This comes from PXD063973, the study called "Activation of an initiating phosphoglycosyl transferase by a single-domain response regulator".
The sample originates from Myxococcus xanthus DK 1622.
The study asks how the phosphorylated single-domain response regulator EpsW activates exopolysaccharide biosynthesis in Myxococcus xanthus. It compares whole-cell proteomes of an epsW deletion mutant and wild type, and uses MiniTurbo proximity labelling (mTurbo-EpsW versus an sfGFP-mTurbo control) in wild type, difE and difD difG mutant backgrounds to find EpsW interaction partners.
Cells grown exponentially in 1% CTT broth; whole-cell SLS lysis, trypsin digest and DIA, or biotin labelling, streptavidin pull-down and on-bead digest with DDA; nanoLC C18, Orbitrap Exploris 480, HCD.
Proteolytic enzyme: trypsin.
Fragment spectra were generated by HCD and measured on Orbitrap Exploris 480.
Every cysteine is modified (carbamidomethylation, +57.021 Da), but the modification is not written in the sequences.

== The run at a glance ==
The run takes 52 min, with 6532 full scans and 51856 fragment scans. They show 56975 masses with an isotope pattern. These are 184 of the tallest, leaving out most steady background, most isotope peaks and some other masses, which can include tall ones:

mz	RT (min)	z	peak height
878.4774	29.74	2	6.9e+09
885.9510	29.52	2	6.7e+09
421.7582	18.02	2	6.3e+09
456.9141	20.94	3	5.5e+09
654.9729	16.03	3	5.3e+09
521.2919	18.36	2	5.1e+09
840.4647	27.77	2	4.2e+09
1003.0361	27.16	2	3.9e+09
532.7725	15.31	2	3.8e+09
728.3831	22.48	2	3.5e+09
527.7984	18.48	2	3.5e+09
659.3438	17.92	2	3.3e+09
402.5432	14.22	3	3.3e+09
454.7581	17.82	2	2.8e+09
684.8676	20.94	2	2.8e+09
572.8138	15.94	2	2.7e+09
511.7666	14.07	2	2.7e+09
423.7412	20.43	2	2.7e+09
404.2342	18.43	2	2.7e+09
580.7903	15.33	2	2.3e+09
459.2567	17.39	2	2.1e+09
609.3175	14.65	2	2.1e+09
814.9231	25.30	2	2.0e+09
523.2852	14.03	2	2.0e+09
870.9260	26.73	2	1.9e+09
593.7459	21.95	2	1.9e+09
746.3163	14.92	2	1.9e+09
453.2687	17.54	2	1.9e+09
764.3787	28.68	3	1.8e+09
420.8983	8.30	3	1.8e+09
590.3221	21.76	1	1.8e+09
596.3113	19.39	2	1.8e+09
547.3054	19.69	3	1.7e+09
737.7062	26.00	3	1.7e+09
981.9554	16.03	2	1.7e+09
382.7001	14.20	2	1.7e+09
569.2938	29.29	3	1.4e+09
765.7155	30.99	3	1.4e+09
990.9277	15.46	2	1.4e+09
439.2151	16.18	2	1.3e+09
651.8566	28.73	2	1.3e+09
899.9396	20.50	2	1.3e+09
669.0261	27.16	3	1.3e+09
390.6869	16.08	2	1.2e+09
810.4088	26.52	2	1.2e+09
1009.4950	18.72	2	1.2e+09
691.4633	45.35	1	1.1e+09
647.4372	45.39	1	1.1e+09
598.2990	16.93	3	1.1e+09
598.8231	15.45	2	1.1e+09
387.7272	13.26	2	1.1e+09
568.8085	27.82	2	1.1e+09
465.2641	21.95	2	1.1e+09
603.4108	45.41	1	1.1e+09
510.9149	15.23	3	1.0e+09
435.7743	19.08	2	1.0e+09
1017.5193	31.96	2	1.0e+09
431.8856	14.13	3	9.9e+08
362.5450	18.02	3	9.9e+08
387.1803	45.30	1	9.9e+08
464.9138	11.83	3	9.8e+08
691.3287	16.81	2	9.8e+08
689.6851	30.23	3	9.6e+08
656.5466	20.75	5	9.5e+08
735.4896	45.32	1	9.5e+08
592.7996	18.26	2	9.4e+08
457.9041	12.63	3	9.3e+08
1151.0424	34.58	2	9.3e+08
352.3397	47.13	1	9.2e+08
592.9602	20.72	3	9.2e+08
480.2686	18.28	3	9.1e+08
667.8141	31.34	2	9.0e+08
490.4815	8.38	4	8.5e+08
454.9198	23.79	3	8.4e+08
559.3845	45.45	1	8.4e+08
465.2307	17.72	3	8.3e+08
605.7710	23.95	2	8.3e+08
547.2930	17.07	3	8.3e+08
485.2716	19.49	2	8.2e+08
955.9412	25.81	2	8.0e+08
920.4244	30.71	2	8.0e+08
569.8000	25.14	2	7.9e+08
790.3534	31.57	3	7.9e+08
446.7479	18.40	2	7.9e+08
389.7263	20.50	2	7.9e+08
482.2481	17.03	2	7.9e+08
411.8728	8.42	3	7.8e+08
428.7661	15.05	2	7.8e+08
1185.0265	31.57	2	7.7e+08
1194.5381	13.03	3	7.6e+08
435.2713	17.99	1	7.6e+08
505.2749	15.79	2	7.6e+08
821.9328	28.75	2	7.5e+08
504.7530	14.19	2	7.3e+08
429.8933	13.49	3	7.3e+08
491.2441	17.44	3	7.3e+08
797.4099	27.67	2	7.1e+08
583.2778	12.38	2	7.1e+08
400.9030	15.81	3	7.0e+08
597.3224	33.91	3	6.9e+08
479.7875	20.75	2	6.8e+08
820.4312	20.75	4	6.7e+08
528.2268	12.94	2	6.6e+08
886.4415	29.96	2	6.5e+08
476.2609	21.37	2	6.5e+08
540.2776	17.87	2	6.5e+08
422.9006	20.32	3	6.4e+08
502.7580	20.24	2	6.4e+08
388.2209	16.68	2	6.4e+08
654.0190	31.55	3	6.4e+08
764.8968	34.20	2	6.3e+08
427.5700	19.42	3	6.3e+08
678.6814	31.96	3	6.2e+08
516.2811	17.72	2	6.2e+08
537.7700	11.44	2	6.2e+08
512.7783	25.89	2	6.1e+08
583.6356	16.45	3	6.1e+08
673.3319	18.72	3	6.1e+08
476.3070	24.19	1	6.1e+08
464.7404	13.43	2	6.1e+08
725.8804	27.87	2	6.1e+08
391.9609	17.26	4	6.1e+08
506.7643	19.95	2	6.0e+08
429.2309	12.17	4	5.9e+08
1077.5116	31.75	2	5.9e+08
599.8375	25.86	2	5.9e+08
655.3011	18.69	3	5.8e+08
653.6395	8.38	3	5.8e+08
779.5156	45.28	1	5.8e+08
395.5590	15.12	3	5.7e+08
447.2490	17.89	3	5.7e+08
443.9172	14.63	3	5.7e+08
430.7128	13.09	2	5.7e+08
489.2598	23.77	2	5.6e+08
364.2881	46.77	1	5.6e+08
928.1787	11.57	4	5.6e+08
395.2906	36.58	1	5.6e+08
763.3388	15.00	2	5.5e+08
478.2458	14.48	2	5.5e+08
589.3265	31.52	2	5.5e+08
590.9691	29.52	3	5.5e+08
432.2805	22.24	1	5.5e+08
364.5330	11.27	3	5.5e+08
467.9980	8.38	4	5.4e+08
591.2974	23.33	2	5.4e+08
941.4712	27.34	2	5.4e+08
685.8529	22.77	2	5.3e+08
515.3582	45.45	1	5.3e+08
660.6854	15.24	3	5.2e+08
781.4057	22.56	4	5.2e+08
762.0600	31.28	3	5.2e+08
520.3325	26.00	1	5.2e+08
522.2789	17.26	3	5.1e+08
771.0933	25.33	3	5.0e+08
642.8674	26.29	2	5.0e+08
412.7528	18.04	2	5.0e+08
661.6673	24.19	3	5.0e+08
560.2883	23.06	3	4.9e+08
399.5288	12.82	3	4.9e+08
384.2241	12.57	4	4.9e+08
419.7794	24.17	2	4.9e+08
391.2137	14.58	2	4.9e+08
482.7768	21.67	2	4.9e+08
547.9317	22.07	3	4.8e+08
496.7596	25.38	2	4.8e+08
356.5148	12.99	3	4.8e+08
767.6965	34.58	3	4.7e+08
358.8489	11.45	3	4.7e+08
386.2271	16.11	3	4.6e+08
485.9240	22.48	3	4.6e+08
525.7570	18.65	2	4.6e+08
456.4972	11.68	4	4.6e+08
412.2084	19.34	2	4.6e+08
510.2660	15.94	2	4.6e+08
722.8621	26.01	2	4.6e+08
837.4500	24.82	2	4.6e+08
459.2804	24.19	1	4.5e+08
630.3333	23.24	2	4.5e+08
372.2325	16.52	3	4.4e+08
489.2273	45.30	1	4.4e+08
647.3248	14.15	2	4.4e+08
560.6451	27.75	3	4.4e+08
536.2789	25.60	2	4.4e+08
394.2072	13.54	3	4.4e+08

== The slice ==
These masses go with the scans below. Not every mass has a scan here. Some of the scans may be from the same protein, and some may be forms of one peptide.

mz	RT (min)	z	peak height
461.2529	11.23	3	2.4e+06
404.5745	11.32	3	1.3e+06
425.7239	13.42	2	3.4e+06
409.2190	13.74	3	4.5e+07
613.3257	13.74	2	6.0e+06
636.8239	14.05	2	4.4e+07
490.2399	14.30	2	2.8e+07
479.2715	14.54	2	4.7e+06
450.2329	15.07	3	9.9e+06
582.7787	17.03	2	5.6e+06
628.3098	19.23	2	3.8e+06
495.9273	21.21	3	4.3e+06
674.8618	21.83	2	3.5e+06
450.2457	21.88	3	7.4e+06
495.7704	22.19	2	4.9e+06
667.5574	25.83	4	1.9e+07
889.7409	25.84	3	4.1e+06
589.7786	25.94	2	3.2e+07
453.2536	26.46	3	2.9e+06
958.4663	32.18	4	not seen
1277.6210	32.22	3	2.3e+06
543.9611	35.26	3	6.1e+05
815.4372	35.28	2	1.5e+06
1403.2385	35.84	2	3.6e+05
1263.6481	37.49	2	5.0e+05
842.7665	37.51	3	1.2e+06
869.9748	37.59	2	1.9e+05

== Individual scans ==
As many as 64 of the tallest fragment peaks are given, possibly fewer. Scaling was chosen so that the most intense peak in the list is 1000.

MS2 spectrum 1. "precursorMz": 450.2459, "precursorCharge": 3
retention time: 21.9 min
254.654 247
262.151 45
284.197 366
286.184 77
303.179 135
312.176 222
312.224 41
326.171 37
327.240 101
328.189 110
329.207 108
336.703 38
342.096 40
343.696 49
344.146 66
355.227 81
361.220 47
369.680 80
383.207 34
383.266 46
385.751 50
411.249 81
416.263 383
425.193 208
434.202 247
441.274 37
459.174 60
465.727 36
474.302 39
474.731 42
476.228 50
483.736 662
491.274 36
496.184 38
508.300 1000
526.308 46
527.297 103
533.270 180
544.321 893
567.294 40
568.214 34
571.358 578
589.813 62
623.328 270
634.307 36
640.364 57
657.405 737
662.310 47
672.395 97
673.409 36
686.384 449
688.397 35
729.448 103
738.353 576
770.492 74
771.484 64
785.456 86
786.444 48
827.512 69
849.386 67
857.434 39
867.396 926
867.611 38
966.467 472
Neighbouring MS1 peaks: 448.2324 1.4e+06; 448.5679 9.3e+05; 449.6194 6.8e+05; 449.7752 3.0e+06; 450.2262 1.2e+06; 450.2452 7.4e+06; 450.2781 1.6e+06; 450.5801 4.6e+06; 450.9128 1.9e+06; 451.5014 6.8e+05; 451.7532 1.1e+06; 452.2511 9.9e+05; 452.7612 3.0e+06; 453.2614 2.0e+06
Interpreted peaks: 254.65 y4++ | 284.20 b3+ | 312.18 y2+ | 328.19 internal-VVE | 344.15 internal-VED | 369.68 y6++ | 383.27 b4+ | 411.25 y3+ | 425.19 y7-H2O++ | 434.20 y7++ | 441.27 internal-LVVE | 459.17 internal-VEDD | 474.73 y8-H2O++ | 483.74 y8++ | 491.27 y4-NH3+ | 508.30 y4+ | 533.27 y9++ | 589.81 y10++ | 623.33 y5+ | 738.35 y6+ | 849.39 y7-H2O+ | 867.40 y7+ | 966.47 y8+
ID: GLLVVEDDPVHR
Chance of being right: 99%
Source protein: histidine kinase (MXAN_0712, Q1DEE3)
Likely co-fragmented peptide: AGLLQLQR [z=2] - 303.18 y2+ | 416.26 y3+ | 544.32 y4+ | 657.41 y5+ | 770.49 y6+ | 827.51 y7+

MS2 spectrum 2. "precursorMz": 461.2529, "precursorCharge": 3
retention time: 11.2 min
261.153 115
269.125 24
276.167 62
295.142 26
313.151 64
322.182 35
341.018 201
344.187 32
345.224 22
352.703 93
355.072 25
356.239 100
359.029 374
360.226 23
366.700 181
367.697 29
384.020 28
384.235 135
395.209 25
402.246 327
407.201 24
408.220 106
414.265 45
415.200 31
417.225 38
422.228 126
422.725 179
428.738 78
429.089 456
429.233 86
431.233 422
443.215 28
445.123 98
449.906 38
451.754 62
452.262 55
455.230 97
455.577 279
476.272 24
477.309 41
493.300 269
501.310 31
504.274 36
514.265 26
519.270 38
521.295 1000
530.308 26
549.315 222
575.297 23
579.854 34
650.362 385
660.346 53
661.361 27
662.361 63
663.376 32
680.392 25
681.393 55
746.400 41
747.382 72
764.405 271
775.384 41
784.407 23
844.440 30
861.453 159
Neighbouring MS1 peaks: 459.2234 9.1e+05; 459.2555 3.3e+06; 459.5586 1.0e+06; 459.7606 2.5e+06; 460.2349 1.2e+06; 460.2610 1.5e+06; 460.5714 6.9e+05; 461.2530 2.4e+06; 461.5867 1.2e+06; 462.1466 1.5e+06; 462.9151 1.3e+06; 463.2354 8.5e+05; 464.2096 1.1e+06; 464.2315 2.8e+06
Interpreted peaks: 261.15 b4++ | 295.14 internal-PNT-H2O | 313.15 internal-PNT | 345.22 y3+ | 356.24 a3+ | 366.70 b6++ | 384.24 b3+ | 402.25 y4+ | 408.22 b7-H2O++ | 417.23 b7++ | 422.23 y8-H2O++ | 422.73 y8-NH3++ | 431.23 y8++ | 455.58 p-NH3+++ | 493.30 a4+ | 504.27 b4-NH3+ | 519.27 b9++ | 521.30 b4+ | 549.32 y5+ | 650.36 y6+ | 746.40 y7-H2O+ | 747.38 y7-NH3+ | 764.41 y7+ | 844.44 y8-NH3+ | 861.45 y8+
ID: RQVHPNTFGVAR
Chance of being right: 99%
Source protein: Acetyl-CoA carboxylase carboxyltransferase (accB, Q1DG59)

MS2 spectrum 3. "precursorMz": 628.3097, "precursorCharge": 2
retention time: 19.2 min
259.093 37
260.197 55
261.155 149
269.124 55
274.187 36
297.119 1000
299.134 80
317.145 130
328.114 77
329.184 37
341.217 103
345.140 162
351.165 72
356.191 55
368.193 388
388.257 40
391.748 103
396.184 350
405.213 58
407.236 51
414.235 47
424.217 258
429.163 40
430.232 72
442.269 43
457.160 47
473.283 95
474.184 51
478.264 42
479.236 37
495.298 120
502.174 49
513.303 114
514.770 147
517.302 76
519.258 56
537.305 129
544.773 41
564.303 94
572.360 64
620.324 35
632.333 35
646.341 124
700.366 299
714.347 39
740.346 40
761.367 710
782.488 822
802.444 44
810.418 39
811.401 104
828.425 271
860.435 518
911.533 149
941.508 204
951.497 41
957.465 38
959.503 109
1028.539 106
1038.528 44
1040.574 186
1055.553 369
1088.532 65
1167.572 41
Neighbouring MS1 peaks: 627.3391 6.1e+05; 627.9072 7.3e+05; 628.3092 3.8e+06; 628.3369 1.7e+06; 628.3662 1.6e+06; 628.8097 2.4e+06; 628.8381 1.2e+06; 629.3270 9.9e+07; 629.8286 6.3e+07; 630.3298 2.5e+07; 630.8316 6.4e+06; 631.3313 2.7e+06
Interpreted peaks: 260.20 y2+ | 269.12 a3+ | 297.12 b3+ | 368.19 a4+ | 388.26 y3+ | 396.18 b4+ | 502.17 internal-DEEQ | 517.30 y4+ | 646.34 y5+ | 761.37 y6+ | 860.44 y7+ | 959.50 y8+
ID: [Gln->pyro-Glu]-QGQVVDEEQLK
Chance of being right: 99%
Source protein: Acetyl-CoA carboxylase carboxyltransferase (accB, Q1DG59)

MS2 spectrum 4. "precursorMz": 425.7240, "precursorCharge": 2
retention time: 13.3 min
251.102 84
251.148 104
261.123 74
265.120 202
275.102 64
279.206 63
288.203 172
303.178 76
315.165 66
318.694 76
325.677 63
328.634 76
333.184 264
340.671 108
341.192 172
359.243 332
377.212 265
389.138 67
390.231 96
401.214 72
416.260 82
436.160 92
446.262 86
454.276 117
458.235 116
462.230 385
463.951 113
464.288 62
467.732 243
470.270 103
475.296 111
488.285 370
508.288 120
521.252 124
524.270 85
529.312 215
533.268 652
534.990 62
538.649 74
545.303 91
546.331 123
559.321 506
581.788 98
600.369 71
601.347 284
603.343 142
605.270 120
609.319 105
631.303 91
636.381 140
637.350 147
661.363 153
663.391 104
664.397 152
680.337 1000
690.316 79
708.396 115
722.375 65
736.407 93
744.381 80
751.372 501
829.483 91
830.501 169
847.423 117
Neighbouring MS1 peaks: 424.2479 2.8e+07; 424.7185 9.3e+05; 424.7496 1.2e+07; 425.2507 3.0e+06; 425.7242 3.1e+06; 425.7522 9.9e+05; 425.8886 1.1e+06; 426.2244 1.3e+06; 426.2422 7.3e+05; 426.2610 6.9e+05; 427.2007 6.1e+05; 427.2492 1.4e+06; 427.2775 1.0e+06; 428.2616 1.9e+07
Interpreted peaks: 333.18 y3+ | 340.67 y6++ | 462.23 y4+ | 533.27 y5+ | 680.34 y6+ | 751.37 y7+
ID: VAFAESAR
Chance of being right: 99%
Source protein: histidine kinase (MXAN_0712, Q1DEE3)

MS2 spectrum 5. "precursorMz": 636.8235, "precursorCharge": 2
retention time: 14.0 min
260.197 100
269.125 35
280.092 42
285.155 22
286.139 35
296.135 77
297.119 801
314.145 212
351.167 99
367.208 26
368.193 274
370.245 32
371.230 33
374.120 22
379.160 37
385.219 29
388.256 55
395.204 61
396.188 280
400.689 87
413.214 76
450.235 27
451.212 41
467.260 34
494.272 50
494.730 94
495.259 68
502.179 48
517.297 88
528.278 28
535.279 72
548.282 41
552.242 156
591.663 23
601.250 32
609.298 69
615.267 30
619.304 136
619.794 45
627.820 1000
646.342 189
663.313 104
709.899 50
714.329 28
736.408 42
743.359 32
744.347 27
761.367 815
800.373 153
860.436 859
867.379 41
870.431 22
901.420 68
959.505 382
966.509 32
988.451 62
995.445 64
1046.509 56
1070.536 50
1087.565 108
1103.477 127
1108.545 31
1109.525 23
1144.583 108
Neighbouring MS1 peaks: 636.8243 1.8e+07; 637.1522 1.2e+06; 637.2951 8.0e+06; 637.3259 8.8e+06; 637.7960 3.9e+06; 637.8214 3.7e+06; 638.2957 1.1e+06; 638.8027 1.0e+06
Against scan 3, the neutral mass is about 17.03 Da heavier. Recurring here: scan 3's y2+, y3+, y4+, y5+, y6+, y7+ and y8+. Moved by the same mass: that scan's b3+ to 314.15, b4+ to 413.21.
Interpreted peaks: 260.20 y2+ | 285.16 internal-GQV | 296.14 b3-H2O+ | 297.12 b3-NH3+ | 314.15 b3+ | 370.25 y3-H2O+ | 371.23 y3-NH3+ | 374.12 internal-DEE | 385.22 a4+ | 388.26 y3+ | 395.20 b4-H2O+ | 396.19 b4-NH3+ | 413.21 b4+ | 494.27 b5-H2O+ | 495.26 b5-NH3+ | 502.18 internal-DEEQ | 517.30 y4+ | 535.28 y9-H2O++ | 609.30 b6-H2O+ | 627.82 p-H2O++ | 646.34 y5+ | 743.36 y6-H2O+ | 744.35 y6-NH3+ | 761.37 y6+ | 860.44 y7+ | 867.38 b8-H2O+ | 959.51 y8+ | 995.45 b9-H2O+ | 1070.54 y9-NH3+ | 1087.57 y9+ | 1144.58 y10+
ID: QGQVVDEEQLK
Chance of being right: 99%
Source protein: Acetyl-CoA carboxylase carboxyltransferase (accB, Q1DG59)

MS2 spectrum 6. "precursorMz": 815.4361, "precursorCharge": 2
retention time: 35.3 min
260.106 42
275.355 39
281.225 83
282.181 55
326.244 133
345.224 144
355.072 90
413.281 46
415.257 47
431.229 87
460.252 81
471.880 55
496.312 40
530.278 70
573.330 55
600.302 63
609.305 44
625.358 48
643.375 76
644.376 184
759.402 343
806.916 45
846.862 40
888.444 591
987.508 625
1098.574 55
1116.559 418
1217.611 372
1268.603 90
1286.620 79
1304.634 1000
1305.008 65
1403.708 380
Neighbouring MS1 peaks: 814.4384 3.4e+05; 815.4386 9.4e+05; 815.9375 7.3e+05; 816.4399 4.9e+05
Interpreted peaks: 326.24 b3+ | 345.22 y3+ | 413.28 b4+ | 460.25 y4+ | 496.31 b5-H2O+ | 573.33 y5+ | 600.30 y11-H2O++ | 609.31 y11++ | 625.36 b6-H2O+ | 643.38 b6+ | 644.38 y6+ | 759.40 y7+ | 806.92 p-NH3++ | 888.44 y8+ | 987.51 y9+ | 1116.56 y10+ | 1217.61 y11+ | 1286.62 y12-H2O+ | 1304.63 y12+ | 1403.71 y13+
ID: LLVSTEVEDALDAVR
Chance of being right: 99%
Source protein: histidine kinase (MXAN_0712, Q1DEE3)

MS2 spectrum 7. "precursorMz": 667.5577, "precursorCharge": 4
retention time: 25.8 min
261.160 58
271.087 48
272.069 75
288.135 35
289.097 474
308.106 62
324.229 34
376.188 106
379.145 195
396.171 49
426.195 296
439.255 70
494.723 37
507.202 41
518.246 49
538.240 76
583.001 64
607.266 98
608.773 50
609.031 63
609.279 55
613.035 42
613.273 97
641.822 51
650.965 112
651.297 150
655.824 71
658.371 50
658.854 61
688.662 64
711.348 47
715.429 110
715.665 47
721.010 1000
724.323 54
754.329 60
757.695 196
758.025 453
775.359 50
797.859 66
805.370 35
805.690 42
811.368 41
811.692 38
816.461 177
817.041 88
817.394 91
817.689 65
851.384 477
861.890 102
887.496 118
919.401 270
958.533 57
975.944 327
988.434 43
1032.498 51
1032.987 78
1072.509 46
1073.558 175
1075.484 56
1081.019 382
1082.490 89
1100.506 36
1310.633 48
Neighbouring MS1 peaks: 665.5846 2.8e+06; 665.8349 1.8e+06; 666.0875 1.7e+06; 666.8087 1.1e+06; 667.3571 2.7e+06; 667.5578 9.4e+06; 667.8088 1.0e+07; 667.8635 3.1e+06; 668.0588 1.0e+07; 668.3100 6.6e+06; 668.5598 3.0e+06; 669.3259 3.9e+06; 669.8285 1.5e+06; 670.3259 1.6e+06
Interpreted peaks: 289.10 internal-CQ | 308.11 internal-FC | 324.23 internal-PII | 379.15 b3+ | 426.20 y7++ | 439.26 internal-PIID | 494.72 y8++ | 507.20 b4+ | 538.24 y9++ | 607.27 y5+ | 613.04 y20++++ | 613.27 y15+++ | 650.97 y16+++ | 651.30 y16+++ iso1 | 688.66 y17+++ | 721.01 y18+++ | 724.32 y12++ | 754.33 y6+ | 797.86 y13++ | 817.04 y20+++ | 851.38 y7+ | 861.89 y14++ | 919.40 y15++ | 975.94 y16++ | 988.43 y8+ | 1032.50 y17++ | 1072.51 y18-NH3++ | 1075.48 y9+ | 1081.02 y18++
ID: AFCQPIIDQFDKESHPFNCSAR
Chance of being right: 99%
Source protein: Acetyl-CoA carboxylase carboxyltransferase (accB, Q1DG59)
Likely co-fragmented peptide: LFDAATGALVAER [z=2] - 261.16 b2+ | 376.19 b3+ | 816.46 y8+ | 887.50 y9+ | 958.53 y10+ | 1073.56 y11+

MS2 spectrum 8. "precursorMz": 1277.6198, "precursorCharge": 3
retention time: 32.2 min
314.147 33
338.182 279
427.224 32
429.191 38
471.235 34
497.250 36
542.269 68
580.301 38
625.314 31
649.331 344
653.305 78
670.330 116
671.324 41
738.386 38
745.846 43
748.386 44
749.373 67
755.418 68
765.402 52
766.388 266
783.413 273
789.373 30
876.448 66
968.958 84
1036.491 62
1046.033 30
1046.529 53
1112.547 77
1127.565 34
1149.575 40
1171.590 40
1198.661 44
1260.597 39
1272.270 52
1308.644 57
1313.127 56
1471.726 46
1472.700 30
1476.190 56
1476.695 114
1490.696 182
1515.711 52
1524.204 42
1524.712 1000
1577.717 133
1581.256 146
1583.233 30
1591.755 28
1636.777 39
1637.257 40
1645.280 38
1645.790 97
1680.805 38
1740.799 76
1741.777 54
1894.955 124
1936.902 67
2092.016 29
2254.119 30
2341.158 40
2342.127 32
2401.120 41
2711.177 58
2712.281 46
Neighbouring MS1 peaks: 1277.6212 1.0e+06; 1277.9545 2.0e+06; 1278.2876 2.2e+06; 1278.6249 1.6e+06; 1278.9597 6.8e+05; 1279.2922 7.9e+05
Interpreted peaks: 314.15 internal-NAQ | 338.18 y2+ | 471.24 b4+ | 542.27 b5+ | 649.33 y5+ | 653.31 b6-NH3+ | 670.33 b6+ | 745.85 y13++ | 748.39 y6+ | 755.42 a7+ | 765.40 b7-H2O+ | 766.39 b7-NH3+ | 783.41 b7+ | 789.37 y14++ | 876.45 y8+ | 968.96 y17++ | 1036.49 y9+ | 1046.03 b19++ | 1046.53 b19++ iso1 | 1127.57 b20++ | 1149.58 y10+ | 1260.60 y11-H2O+ | 1472.70 y13-H2O+ | 1476.19 y26++ | 1476.70 y26++ iso1 | 1490.70 y13+ | 1515.71 y27-H2O++ | 1524.71 y27++ | 1577.72 y14+ | 1581.26 y28++ | 1583.23 b29-NH3++ | 1591.76 b29++ | 1636.78 y29-NH3++ | 1645.28 y29++ | 1645.79 y29++ iso1 | 1680.81 y30++ | 1740.80 y15+ | 1894.96 b17+ | 1936.90 y17+ | 2254.12 b20+ | 2341.16 b21+
ID: LGWNAQLPPTERPAYAEPVYSPDELCGAVPVDYR
Chance of being right: 90%
Source protein: Acetyl-CoA carboxylase carboxyltransferase (accB, Q1DG59)

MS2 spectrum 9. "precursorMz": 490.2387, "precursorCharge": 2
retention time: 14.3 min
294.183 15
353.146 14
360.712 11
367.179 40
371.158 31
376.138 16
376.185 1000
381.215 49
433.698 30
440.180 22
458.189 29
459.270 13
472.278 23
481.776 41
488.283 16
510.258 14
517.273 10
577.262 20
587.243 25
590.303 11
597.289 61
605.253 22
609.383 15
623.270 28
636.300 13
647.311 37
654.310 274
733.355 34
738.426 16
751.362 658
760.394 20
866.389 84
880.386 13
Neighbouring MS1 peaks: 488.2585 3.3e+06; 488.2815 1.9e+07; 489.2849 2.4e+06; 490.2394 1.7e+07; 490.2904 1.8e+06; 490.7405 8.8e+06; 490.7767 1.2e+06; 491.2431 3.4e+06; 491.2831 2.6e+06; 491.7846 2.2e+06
Interpreted peaks: 294.18 y2+ | 367.18 y7-H2O++ | 371.16 internal-PGSE | 376.19 y7++ | 381.22 y3+ | 433.70 y8++ | 458.19 internal-PGSES | 510.26 y4+ | 597.29 y5+ | 605.25 internal-PGSESF | 636.30 y6-H2O+ | 654.31 y6+ | 733.36 y7-H2O+ | 751.36 y7+ | 866.39 y8+
ID: IDPGSESFK
Chance of being right: 99%
Source protein: Acetyl-CoA carboxylase carboxyltransferase (accB, Q1DG59)

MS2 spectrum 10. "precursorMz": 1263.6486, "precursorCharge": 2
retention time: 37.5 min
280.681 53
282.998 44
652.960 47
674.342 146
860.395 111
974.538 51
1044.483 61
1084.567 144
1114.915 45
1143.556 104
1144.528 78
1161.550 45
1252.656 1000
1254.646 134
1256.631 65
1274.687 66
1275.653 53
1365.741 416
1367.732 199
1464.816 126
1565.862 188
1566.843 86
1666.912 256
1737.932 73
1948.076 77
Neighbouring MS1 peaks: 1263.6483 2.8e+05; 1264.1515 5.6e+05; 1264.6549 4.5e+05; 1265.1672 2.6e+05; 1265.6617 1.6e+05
Interpreted peaks: 674.34 y6+ | 860.40 b7+ | 974.54 y19++ | 1044.48 b9-H2O+ | 1084.57 y10+ | 1143.56 b10-H2O+ | 1144.53 b10-NH3+ | 1161.55 b10+ | 1252.66 y12+ | 1254.65 p-H2O++ | 1256.63 b11-H2O+ | 1365.74 y13+ | 1464.82 y14+ | 1565.86 y15+ | 1666.91 y16+ | 1737.93 y17+ | 1948.08 y19+
ID: WDYNPLATTVLPAPIAEPVSESR
Chance of being right: 90%
Source protein: histidine kinase (MXAN_0712, Q1DEE3)

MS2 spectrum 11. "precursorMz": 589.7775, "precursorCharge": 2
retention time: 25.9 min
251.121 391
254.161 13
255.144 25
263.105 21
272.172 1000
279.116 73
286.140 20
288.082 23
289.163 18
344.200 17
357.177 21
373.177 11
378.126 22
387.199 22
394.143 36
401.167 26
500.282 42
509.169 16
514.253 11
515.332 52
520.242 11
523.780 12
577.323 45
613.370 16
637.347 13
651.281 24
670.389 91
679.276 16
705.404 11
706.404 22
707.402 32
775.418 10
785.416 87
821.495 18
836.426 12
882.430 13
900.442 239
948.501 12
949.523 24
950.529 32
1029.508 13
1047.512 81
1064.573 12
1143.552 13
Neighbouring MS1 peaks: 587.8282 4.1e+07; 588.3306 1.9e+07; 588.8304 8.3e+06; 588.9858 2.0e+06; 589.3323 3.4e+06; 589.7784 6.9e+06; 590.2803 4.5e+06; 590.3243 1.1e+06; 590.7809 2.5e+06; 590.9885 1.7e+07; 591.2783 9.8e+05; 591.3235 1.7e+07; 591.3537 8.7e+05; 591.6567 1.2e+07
Interpreted peaks: 251.12 a2+ | 254.16 y2-H2O+ | 255.14 y2-NH3+ | 263.11 internal-FD | 272.17 y2+ | 279.12 b2+ | 286.14 internal-DGL | 288.08 internal-DDG | 387.20 y3+ | 394.14 b3+ | 401.17 internal-DDGL | 500.28 y4+ | 509.17 b4+ | 613.37 y5+ | 651.28 a6+ | 670.39 y6+ | 679.28 b6+ | 785.42 y7+ | 882.43 y8-H2O+ | 900.44 y8+ | 1029.51 y9-H2O+ | 1047.51 y9+
ID: MFDDGLIDPR
Chance of being right: 99%
Source protein: Acetyl-CoA carboxylase carboxyltransferase (accB, Q1DG59)

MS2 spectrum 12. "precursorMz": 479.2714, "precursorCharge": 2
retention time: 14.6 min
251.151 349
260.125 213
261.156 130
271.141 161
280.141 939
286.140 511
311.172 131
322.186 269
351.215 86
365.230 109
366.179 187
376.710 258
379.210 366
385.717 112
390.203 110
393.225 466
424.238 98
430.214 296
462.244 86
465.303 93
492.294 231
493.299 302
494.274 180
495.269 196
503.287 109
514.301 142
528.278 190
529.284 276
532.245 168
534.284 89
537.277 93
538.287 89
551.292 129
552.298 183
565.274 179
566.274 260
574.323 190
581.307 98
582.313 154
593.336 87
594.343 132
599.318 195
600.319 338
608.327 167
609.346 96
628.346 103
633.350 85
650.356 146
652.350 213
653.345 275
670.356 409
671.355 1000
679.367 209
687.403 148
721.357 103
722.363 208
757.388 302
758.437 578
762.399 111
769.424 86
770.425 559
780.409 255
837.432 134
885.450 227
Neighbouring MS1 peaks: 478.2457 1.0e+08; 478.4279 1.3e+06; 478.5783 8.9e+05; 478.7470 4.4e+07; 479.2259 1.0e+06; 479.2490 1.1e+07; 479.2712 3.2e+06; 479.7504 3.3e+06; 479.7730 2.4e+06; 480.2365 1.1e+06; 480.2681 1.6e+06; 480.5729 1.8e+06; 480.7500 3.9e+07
Interpreted peaks: 261.16 y2+ | 271.14 b3+ | 390.20 y3+ | 503.29 y4+ | 574.32 y5+ | 679.37 b7-H2O+ | 687.40 y6+ | 758.44 y7+
ID: AQALALENK
Chance of being right: 90%
Source protein: Acetyl-CoA carboxylase carboxyltransferase (accB, Q1DG59)

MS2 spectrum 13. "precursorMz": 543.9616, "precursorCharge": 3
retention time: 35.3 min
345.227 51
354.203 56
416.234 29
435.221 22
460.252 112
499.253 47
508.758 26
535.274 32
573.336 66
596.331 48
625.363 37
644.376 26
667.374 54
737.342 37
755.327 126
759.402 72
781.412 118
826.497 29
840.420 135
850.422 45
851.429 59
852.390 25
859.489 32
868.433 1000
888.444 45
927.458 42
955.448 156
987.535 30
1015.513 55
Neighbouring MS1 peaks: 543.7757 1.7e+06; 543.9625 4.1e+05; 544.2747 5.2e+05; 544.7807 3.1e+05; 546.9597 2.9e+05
The same neutral mass as scan 6, at another charge and at about the same time. Recurring here: that scan's y3+, y4+, y5+, y6+, y7+ and y8+.
Interpreted peaks: 345.23 y3+ | 460.25 y4+ | 573.34 y5+ | 625.36 b6-H2O+ | 644.38 y6+ | 759.40 y7+ | 888.44 y8+
ID: LLVSTEVEDALDAVR
Chance of being right: 90%
Source protein: histidine kinase (MXAN_0712, Q1DEE3)

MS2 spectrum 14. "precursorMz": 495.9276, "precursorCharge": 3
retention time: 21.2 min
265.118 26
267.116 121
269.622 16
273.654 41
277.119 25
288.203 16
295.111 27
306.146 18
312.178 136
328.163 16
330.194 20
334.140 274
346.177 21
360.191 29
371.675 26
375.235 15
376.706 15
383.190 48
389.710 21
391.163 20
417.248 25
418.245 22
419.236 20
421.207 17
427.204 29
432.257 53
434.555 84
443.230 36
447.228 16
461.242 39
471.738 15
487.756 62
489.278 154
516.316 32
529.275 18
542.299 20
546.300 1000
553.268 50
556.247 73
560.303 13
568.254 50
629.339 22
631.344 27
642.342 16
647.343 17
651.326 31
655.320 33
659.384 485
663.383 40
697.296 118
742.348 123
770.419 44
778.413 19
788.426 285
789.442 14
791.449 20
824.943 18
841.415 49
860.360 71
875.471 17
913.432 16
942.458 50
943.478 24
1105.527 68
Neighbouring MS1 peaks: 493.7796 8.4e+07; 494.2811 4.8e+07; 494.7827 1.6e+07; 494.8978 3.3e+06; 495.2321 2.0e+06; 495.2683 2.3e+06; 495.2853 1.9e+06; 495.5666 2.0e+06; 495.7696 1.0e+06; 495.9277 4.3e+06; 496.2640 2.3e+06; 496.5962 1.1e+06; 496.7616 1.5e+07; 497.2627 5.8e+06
Interpreted peaks: 269.62 y4-H2O++ | 312.18 y2+ | 328.16 y5++ | 371.68 y6++ | 421.21 y7++ | 427.20 y3+ | 434.56 y11+++ | 471.74 y8++ | 553.27 y9++ | 556.25 y4+ | 651.33 y11++ | 655.32 y5+ | 742.35 y6+ | 841.42 y7+ | 942.46 y8+ | 1105.53 y9+
ID: ALPVYTVSVEDHR
Chance of being right: 99%
Source protein: histidine kinase (MXAN_0712, Q1DEE3)

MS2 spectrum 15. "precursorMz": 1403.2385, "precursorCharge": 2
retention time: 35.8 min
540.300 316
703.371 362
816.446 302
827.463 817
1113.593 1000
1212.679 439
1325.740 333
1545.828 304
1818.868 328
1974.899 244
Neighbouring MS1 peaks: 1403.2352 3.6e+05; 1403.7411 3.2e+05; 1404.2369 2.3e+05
Interpreted peaks: 540.30 b5+ | 703.37 b6+ | 816.45 b7+ | 827.46 y8+ | 1113.59 y11+ | 1212.68 y12+ | 1325.74 y13+ | 1545.83 y15+
ID: DTPILYLQNTTGYLVGTQPEQGGIVK
Chance of being right: 90%
Source protein: Acetyl-CoA carboxylase carboxyltransferase (accB, Q1DG59)

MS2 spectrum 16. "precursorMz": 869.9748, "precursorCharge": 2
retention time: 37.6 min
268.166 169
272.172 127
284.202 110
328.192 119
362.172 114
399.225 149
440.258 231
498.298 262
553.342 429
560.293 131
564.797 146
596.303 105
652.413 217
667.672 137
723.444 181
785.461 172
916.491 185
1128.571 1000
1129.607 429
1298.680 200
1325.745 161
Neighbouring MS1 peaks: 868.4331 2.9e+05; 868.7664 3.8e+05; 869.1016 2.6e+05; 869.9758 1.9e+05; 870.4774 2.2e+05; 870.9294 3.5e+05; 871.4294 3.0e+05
Interpreted peaks: 284.20 internal-LGL | 328.19 b3+ | 399.23 internal-LDLG | 498.30 b5+ | 564.80 y10++ | 785.46 y7+ | 916.49 y8+ | 1128.57 y10+ | 1298.68 y12+
ID: VLDLGLPDMPGTELIR
Chance of being right: 90%
Source protein: histidine kinase (MXAN_0712, Q1DEE3)

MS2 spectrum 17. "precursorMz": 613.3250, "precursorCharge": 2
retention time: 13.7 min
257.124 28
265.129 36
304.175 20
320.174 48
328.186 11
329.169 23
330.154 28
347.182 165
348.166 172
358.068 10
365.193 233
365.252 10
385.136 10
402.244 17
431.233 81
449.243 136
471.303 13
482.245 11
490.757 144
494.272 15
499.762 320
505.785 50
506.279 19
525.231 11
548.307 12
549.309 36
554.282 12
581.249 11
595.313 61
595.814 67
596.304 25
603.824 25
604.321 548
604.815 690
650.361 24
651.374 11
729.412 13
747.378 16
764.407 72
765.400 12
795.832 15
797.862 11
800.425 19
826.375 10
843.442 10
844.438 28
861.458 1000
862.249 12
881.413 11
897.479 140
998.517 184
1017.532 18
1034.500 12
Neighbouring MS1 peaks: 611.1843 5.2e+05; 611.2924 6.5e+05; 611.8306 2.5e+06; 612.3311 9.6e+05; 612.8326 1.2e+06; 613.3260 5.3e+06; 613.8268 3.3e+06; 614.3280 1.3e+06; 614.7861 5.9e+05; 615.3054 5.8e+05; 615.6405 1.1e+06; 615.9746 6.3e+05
Relative to scan 2, the neutral mass is about 156.10 Da lighter. The peaks in common include that scan's y4+, y5+, y6+, y7+, y8+ and y8++. Moved by the same mass: scan 2's b4+ to 365.19 (b3+ here).
Interpreted peaks: 347.18 b3-H2O+ | 348.17 b3-NH3+ | 365.19 b3+ | 402.24 y4+ | 431.23 y8++ | 482.25 b9-NH3++ | 490.76 b9++ | 499.76 y9++ | 549.31 y5+ | 604.32 p-H2O++ | 604.82 p-NH3++ | 650.36 y6+ | 747.38 y7-NH3+ | 764.41 y7+ | 843.44 y8-H2O+ | 844.44 y8-NH3+ | 861.46 y8+ | 998.52 y9+ | 1034.50 b10-NH3+
ID: QVHPNTFGVAR
Chance of being right: 99%
Source protein: Acetyl-CoA carboxylase carboxyltransferase (accB, Q1DG59)

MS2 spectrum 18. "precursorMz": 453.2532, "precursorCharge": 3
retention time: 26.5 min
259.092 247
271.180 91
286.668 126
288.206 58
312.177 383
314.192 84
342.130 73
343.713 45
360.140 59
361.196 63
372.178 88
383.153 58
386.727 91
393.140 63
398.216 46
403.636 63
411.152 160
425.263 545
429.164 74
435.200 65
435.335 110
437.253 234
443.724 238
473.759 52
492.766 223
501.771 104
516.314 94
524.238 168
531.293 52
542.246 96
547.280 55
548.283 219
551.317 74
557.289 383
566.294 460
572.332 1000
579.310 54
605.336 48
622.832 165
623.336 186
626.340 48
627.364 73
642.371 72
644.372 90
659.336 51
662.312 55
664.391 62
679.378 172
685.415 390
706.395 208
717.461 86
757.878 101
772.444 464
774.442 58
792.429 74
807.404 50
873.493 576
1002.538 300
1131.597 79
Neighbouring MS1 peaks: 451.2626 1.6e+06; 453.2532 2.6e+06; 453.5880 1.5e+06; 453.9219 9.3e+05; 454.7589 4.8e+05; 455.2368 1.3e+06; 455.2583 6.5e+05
Interpreted peaks: 259.09 internal-EE | 286.67 y4++ | 312.18 y2+ | 342.13 internal-EET-H2O | 360.14 internal-EET | 372.18 internal-LEE | 386.73 y6++ | 398.22 internal-FLH | 425.26 y3+ | 437.25 y7++ | 492.77 y8-H2O++ | 501.77 y8++ | 557.29 y9-H2O++ | 566.29 y9++ | 572.33 y4+ | 622.83 y10++ | 623.34 y10++ iso1 | 679.38 p++ | 685.42 y5+ | 772.44 y6+ | 873.49 y7+ | 1002.54 y8+
ID: LLEETSLFLHR
Chance of being right: 99%
Source protein: histidine kinase (MXAN_0712, Q1DEE3)

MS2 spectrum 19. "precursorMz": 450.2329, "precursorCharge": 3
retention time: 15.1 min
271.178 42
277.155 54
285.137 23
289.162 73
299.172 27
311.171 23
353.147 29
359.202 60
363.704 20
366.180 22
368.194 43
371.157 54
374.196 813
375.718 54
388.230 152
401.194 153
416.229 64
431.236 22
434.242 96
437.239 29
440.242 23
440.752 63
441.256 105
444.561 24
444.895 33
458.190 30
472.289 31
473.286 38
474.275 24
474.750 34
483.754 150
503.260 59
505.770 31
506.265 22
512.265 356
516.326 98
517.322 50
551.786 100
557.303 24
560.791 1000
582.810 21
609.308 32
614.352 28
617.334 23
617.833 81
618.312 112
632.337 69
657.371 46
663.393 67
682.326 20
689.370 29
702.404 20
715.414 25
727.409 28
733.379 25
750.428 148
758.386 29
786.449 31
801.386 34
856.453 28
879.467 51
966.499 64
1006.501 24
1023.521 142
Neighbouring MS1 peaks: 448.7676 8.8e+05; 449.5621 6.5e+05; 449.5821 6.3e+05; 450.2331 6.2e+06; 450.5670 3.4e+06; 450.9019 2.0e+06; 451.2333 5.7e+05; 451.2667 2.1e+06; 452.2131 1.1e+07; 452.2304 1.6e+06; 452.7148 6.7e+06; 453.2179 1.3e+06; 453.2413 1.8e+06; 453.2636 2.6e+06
Relative to scan 9, this peptide measures about 369.21 Da heavier. Shifted by that mass: that scan's y2+ to 663.39 (y5+ here), y3+ to 750.43 (y6+ here), y4+ to 879.47 (y7+ here), y5+ to 966.50 (y8+ here), y6+ to 1023.52 (y9+ here).
Interpreted peaks: 289.16 y2+ | 371.16 internal-PGSE | 374.20 y10+++ | 375.72 y6++ | 388.23 y3+ | 431.24 y7-H2O++ | 440.24 y7++ | 444.56 p-NH3+++ | 444.90 p-NH3+++ iso1 | 458.19 internal-PGSES | 474.75 y8-H2O++ | 483.75 y8++ | 503.26 y9-H2O++ | 512.27 y9++ | 516.33 y4+ | 551.79 y10-H2O++ | 560.79 y10++ | 618.31 y11++ | 663.39 y5+ | 750.43 y6+ | 879.47 y7+ | 966.50 y8+ | 1006.50 y9-NH3+ | 1023.52 y9+
ID: IDPGSESFKVNR
Chance of being right: 99%
Source protein: Acetyl-CoA carboxylase carboxyltransferase (accB, Q1DG59)

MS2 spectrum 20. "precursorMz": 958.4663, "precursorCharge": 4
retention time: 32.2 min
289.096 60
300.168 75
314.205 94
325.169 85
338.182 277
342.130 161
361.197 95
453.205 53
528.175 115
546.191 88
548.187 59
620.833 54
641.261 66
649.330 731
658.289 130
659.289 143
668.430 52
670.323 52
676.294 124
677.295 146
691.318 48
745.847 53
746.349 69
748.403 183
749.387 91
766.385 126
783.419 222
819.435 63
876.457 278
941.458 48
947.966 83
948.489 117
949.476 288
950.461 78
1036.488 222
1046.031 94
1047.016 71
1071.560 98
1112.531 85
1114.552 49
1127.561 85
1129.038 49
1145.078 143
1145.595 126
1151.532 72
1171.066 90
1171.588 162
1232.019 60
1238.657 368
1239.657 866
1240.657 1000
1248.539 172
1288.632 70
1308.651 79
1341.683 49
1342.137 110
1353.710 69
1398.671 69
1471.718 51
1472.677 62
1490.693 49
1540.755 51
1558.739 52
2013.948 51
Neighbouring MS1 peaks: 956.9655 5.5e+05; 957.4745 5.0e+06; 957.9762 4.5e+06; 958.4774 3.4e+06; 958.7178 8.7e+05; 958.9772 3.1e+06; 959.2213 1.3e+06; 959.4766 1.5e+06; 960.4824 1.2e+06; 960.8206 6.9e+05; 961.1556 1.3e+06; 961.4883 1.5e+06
Same neutral mass as scan 8, in a different charge state and at about the same time. Recurring here: that scan's b20++, y2+, y5+, y6+, y8+, y9+, y13+ and y13++.
Interpreted peaks: 289.10 internal-CGA | 325.17 y5++ | 338.18 y2+ | 342.13 internal-PDE | 453.21 y3+ | 649.33 y5+ | 670.32 b6+ | 745.85 y13++ | 746.35 y13++ iso1 | 748.40 y6+ | 766.39 b7-NH3+ | 783.42 b7+ | 819.44 y7+ | 876.46 y8+ | 947.97 b17++ | 1036.49 y9+ | 1046.03 b19++ | 1127.56 b20++ | 1171.07 b21++ | 1472.68 y13-H2O+ | 1490.69 y13+
ID: LGWNAQLPPTERPAYAEPVYSPDELCGAVPVDYR
Chance of being right: 90%
Source protein: Acetyl-CoA carboxylase carboxyltransferase (accB, Q1DG59)

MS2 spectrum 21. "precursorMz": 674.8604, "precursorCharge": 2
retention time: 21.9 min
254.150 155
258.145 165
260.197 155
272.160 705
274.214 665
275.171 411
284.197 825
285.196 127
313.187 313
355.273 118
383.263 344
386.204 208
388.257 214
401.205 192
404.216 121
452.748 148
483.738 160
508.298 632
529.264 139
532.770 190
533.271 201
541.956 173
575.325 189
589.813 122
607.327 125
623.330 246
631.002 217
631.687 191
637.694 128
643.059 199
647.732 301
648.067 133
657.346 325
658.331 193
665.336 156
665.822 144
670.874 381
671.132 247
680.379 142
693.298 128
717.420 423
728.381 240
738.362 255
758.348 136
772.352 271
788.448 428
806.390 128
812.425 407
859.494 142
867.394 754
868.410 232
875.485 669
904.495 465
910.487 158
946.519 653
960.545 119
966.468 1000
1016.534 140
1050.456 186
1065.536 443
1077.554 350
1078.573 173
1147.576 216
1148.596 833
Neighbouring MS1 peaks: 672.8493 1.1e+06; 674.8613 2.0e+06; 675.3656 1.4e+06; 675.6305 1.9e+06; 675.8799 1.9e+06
The same neutral mass as scan 1, in a different charge state and at about the same time. Recurring here: that scan's y4+, y5+, y6+, y7+, y8+, y8++, y9++ and y10++.
Interpreted peaks: 284.20 b3+ | 355.27 a4+ | 383.26 b4+ | 483.74 y8++ | 508.30 y4+ | 533.27 y9++ | 589.81 y10++ | 623.33 y5+ | 738.36 y6+ | 867.39 y7+ | 966.47 y8+ | 1065.54 y9+
ID: GLLVVEDDPVHR
Chance of being right: 90%
Source protein: histidine kinase (MXAN_0712, Q1DEE3)

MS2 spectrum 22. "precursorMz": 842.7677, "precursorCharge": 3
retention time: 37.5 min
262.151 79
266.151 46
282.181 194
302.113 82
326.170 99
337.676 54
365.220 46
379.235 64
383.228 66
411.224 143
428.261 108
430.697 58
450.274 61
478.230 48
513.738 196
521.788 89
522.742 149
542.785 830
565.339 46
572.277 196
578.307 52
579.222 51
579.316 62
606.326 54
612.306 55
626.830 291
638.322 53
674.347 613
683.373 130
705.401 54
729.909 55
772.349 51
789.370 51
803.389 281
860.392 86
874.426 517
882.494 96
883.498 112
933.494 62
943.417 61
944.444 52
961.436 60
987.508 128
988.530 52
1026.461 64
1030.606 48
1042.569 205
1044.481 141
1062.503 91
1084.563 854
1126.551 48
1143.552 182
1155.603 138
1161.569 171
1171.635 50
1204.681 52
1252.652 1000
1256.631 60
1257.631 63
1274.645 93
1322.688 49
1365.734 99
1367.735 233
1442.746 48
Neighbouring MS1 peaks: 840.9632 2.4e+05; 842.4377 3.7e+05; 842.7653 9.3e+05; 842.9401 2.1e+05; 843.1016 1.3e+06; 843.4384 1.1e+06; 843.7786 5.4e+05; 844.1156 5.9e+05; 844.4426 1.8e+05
The same neutral mass as scan 10, in a different charge state and at about the same time. Shared peaks include that scan's b7+, b10+, y6+, y10+, y12+ and y13+.
Interpreted peaks: 262.15 y2+ | 266.15 internal-PAP | 282.18 internal-PLA | 302.11 b2+ | 326.17 internal-EPV | 337.68 y6++ | 379.24 internal-LPAP | 383.23 internal-PLAT | 411.22 internal-PIAE | 450.27 internal-PAPIA | 478.23 y4+ | 542.79 y10++ | 578.31 y11++ | 579.22 b4+ | 579.32 internal-PAPIAE | 626.83 y12++ | 674.35 y6+ | 683.37 y13++ | 803.39 y7+ | 860.39 b7+ | 874.43 y8+ | 943.42 b8-H2O+ | 961.44 b8+ | 987.51 y9+ | 1044.48 b9-H2O+ | 1062.50 b9+ | 1084.56 y10+ | 1143.55 b10-H2O+ | 1155.60 y11+ | 1161.57 b10+ | 1252.65 y12+ | 1256.63 b11-H2O+ | 1257.63 b11-NH3+ | 1274.65 b11+ | 1365.73 y13+ | 1442.75 b13+
ID: WDYNPLATTVLPAPIAEPVSESR
Chance of being right: 99%
Source protein: histidine kinase (MXAN_0712, Q1DEE3)

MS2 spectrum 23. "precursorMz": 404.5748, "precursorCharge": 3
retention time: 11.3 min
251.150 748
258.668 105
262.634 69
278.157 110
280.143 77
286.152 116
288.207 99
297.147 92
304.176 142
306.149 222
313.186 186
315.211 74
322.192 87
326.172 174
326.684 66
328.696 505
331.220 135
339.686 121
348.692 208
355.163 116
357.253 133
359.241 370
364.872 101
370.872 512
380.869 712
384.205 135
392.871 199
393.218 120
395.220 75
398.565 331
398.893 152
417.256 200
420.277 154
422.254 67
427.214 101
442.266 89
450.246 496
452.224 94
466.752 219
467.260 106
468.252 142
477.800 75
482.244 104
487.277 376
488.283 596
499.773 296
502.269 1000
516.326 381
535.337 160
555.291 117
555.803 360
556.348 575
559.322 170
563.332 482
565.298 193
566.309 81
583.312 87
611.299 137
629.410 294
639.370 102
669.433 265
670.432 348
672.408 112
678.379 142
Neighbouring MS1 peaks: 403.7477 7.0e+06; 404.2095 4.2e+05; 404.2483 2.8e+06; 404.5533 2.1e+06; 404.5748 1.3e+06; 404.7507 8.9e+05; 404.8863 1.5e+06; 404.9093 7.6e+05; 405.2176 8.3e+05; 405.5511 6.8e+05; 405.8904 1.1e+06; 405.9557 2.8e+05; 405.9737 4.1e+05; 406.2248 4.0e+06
Interpreted peaks: 258.67 y4++ | 315.21 y5++ | 355.16 b3-H2O+ | 398.57 p-H2O+++ | 398.89 p-NH3+++ | 417.26 y3+ | 420.28 y7++ | 477.80 y8++ | 516.33 y4+ | 565.30 b5-H2O+ | 583.31 b5+ | 629.41 y5+ | 678.38 b6-H2O+
ID: EKDPLLVNRK
Chance of being right: 99%
Source protein: histidine kinase (MXAN_0712, Q1DEE3)
Likely co-fragmented peptide: HIAQLPK [z=2] - 251.15 b2+ | 357.25 y3+ | 450.25 b4+ | 556.35 y5+ | 563.33 b5+ | 669.43 y6+

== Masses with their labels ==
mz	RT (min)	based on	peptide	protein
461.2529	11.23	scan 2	RQVHPNTFGVAR	accB
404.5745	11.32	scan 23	EKDPLLVNRK	histidine kinase (Q1DEE3)
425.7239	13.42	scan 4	VAFAESAR	histidine kinase (Q1DEE3)
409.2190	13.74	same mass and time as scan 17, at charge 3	QVHPNTFGVAR	accB
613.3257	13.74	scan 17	QVHPNTFGVAR	accB
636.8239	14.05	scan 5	QGQVVDEEQLK	accB
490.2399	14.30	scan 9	IDPGSESFK	accB
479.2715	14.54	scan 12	AQALALENK	accB
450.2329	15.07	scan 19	IDPGSESFKVNR	accB
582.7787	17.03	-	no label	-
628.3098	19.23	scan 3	[Gln->pyro-Glu]-QGQVVDEEQLK	accB
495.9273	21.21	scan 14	ALPVYTVSVEDHR	histidine kinase (Q1DEE3)
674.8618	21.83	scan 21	GLLVVEDDPVHR	histidine kinase (Q1DEE3)
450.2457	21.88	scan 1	GLLVVEDDPVHR	histidine kinase (Q1DEE3)
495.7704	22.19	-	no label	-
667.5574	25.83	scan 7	AFCQPIIDQFDKESHPFNCSAR	accB
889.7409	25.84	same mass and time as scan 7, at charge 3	AFCQPIIDQFDKESHPFNCSAR	accB
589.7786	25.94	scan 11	MFDDGLIDPR	accB
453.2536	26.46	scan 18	LLEETSLFLHR	histidine kinase (Q1DEE3)
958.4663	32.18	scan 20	LGWNAQLPPTERPAYAEPVYSPDELCGAVPVDYR	accB
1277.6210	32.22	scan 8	LGWNAQLPPTERPAYAEPVYSPDELCGAVPVDYR	accB
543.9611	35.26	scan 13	LLVSTEVEDALDAVR	histidine kinase (Q1DEE3)
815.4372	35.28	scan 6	LLVSTEVEDALDAVR	histidine kinase (Q1DEE3)
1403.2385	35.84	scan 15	DTPILYLQNTTGYLVGTQPEQGGIVK	accB
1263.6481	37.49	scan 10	WDYNPLATTVLPAPIAEPVSESR	histidine kinase (Q1DEE3)
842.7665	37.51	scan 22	WDYNPLATTVLPAPIAEPVSESR	histidine kinase (Q1DEE3)
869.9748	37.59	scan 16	VLDLGLPDMPGTELIR	histidine kinase (Q1DEE3)

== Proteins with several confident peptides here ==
- Scans 1, 4, 6, 10, 13, 14, 16, 18, 21, 22 and 23: 8 peptides of histidine kinase (MXAN_0712, Q1DEE3). These scans cover residues 1521-1543, 1590-1604, 1637-1649, 1687-1698, 1734-1749, 1796-1806, 1824-1833 and 1858-1865 of its 1967 residues.
- Scans 2, 3, 5, 7, 8, 9, 11, 12, 15, 17, 19 and 20: 10 peptides of Acetyl-CoA carboxylase carboxyltransferase (accB, Q1DG59). These scans cover residues 8-19, 130-138, 265-298, 367-392, 465-507 and 526-537 of its 538 residues.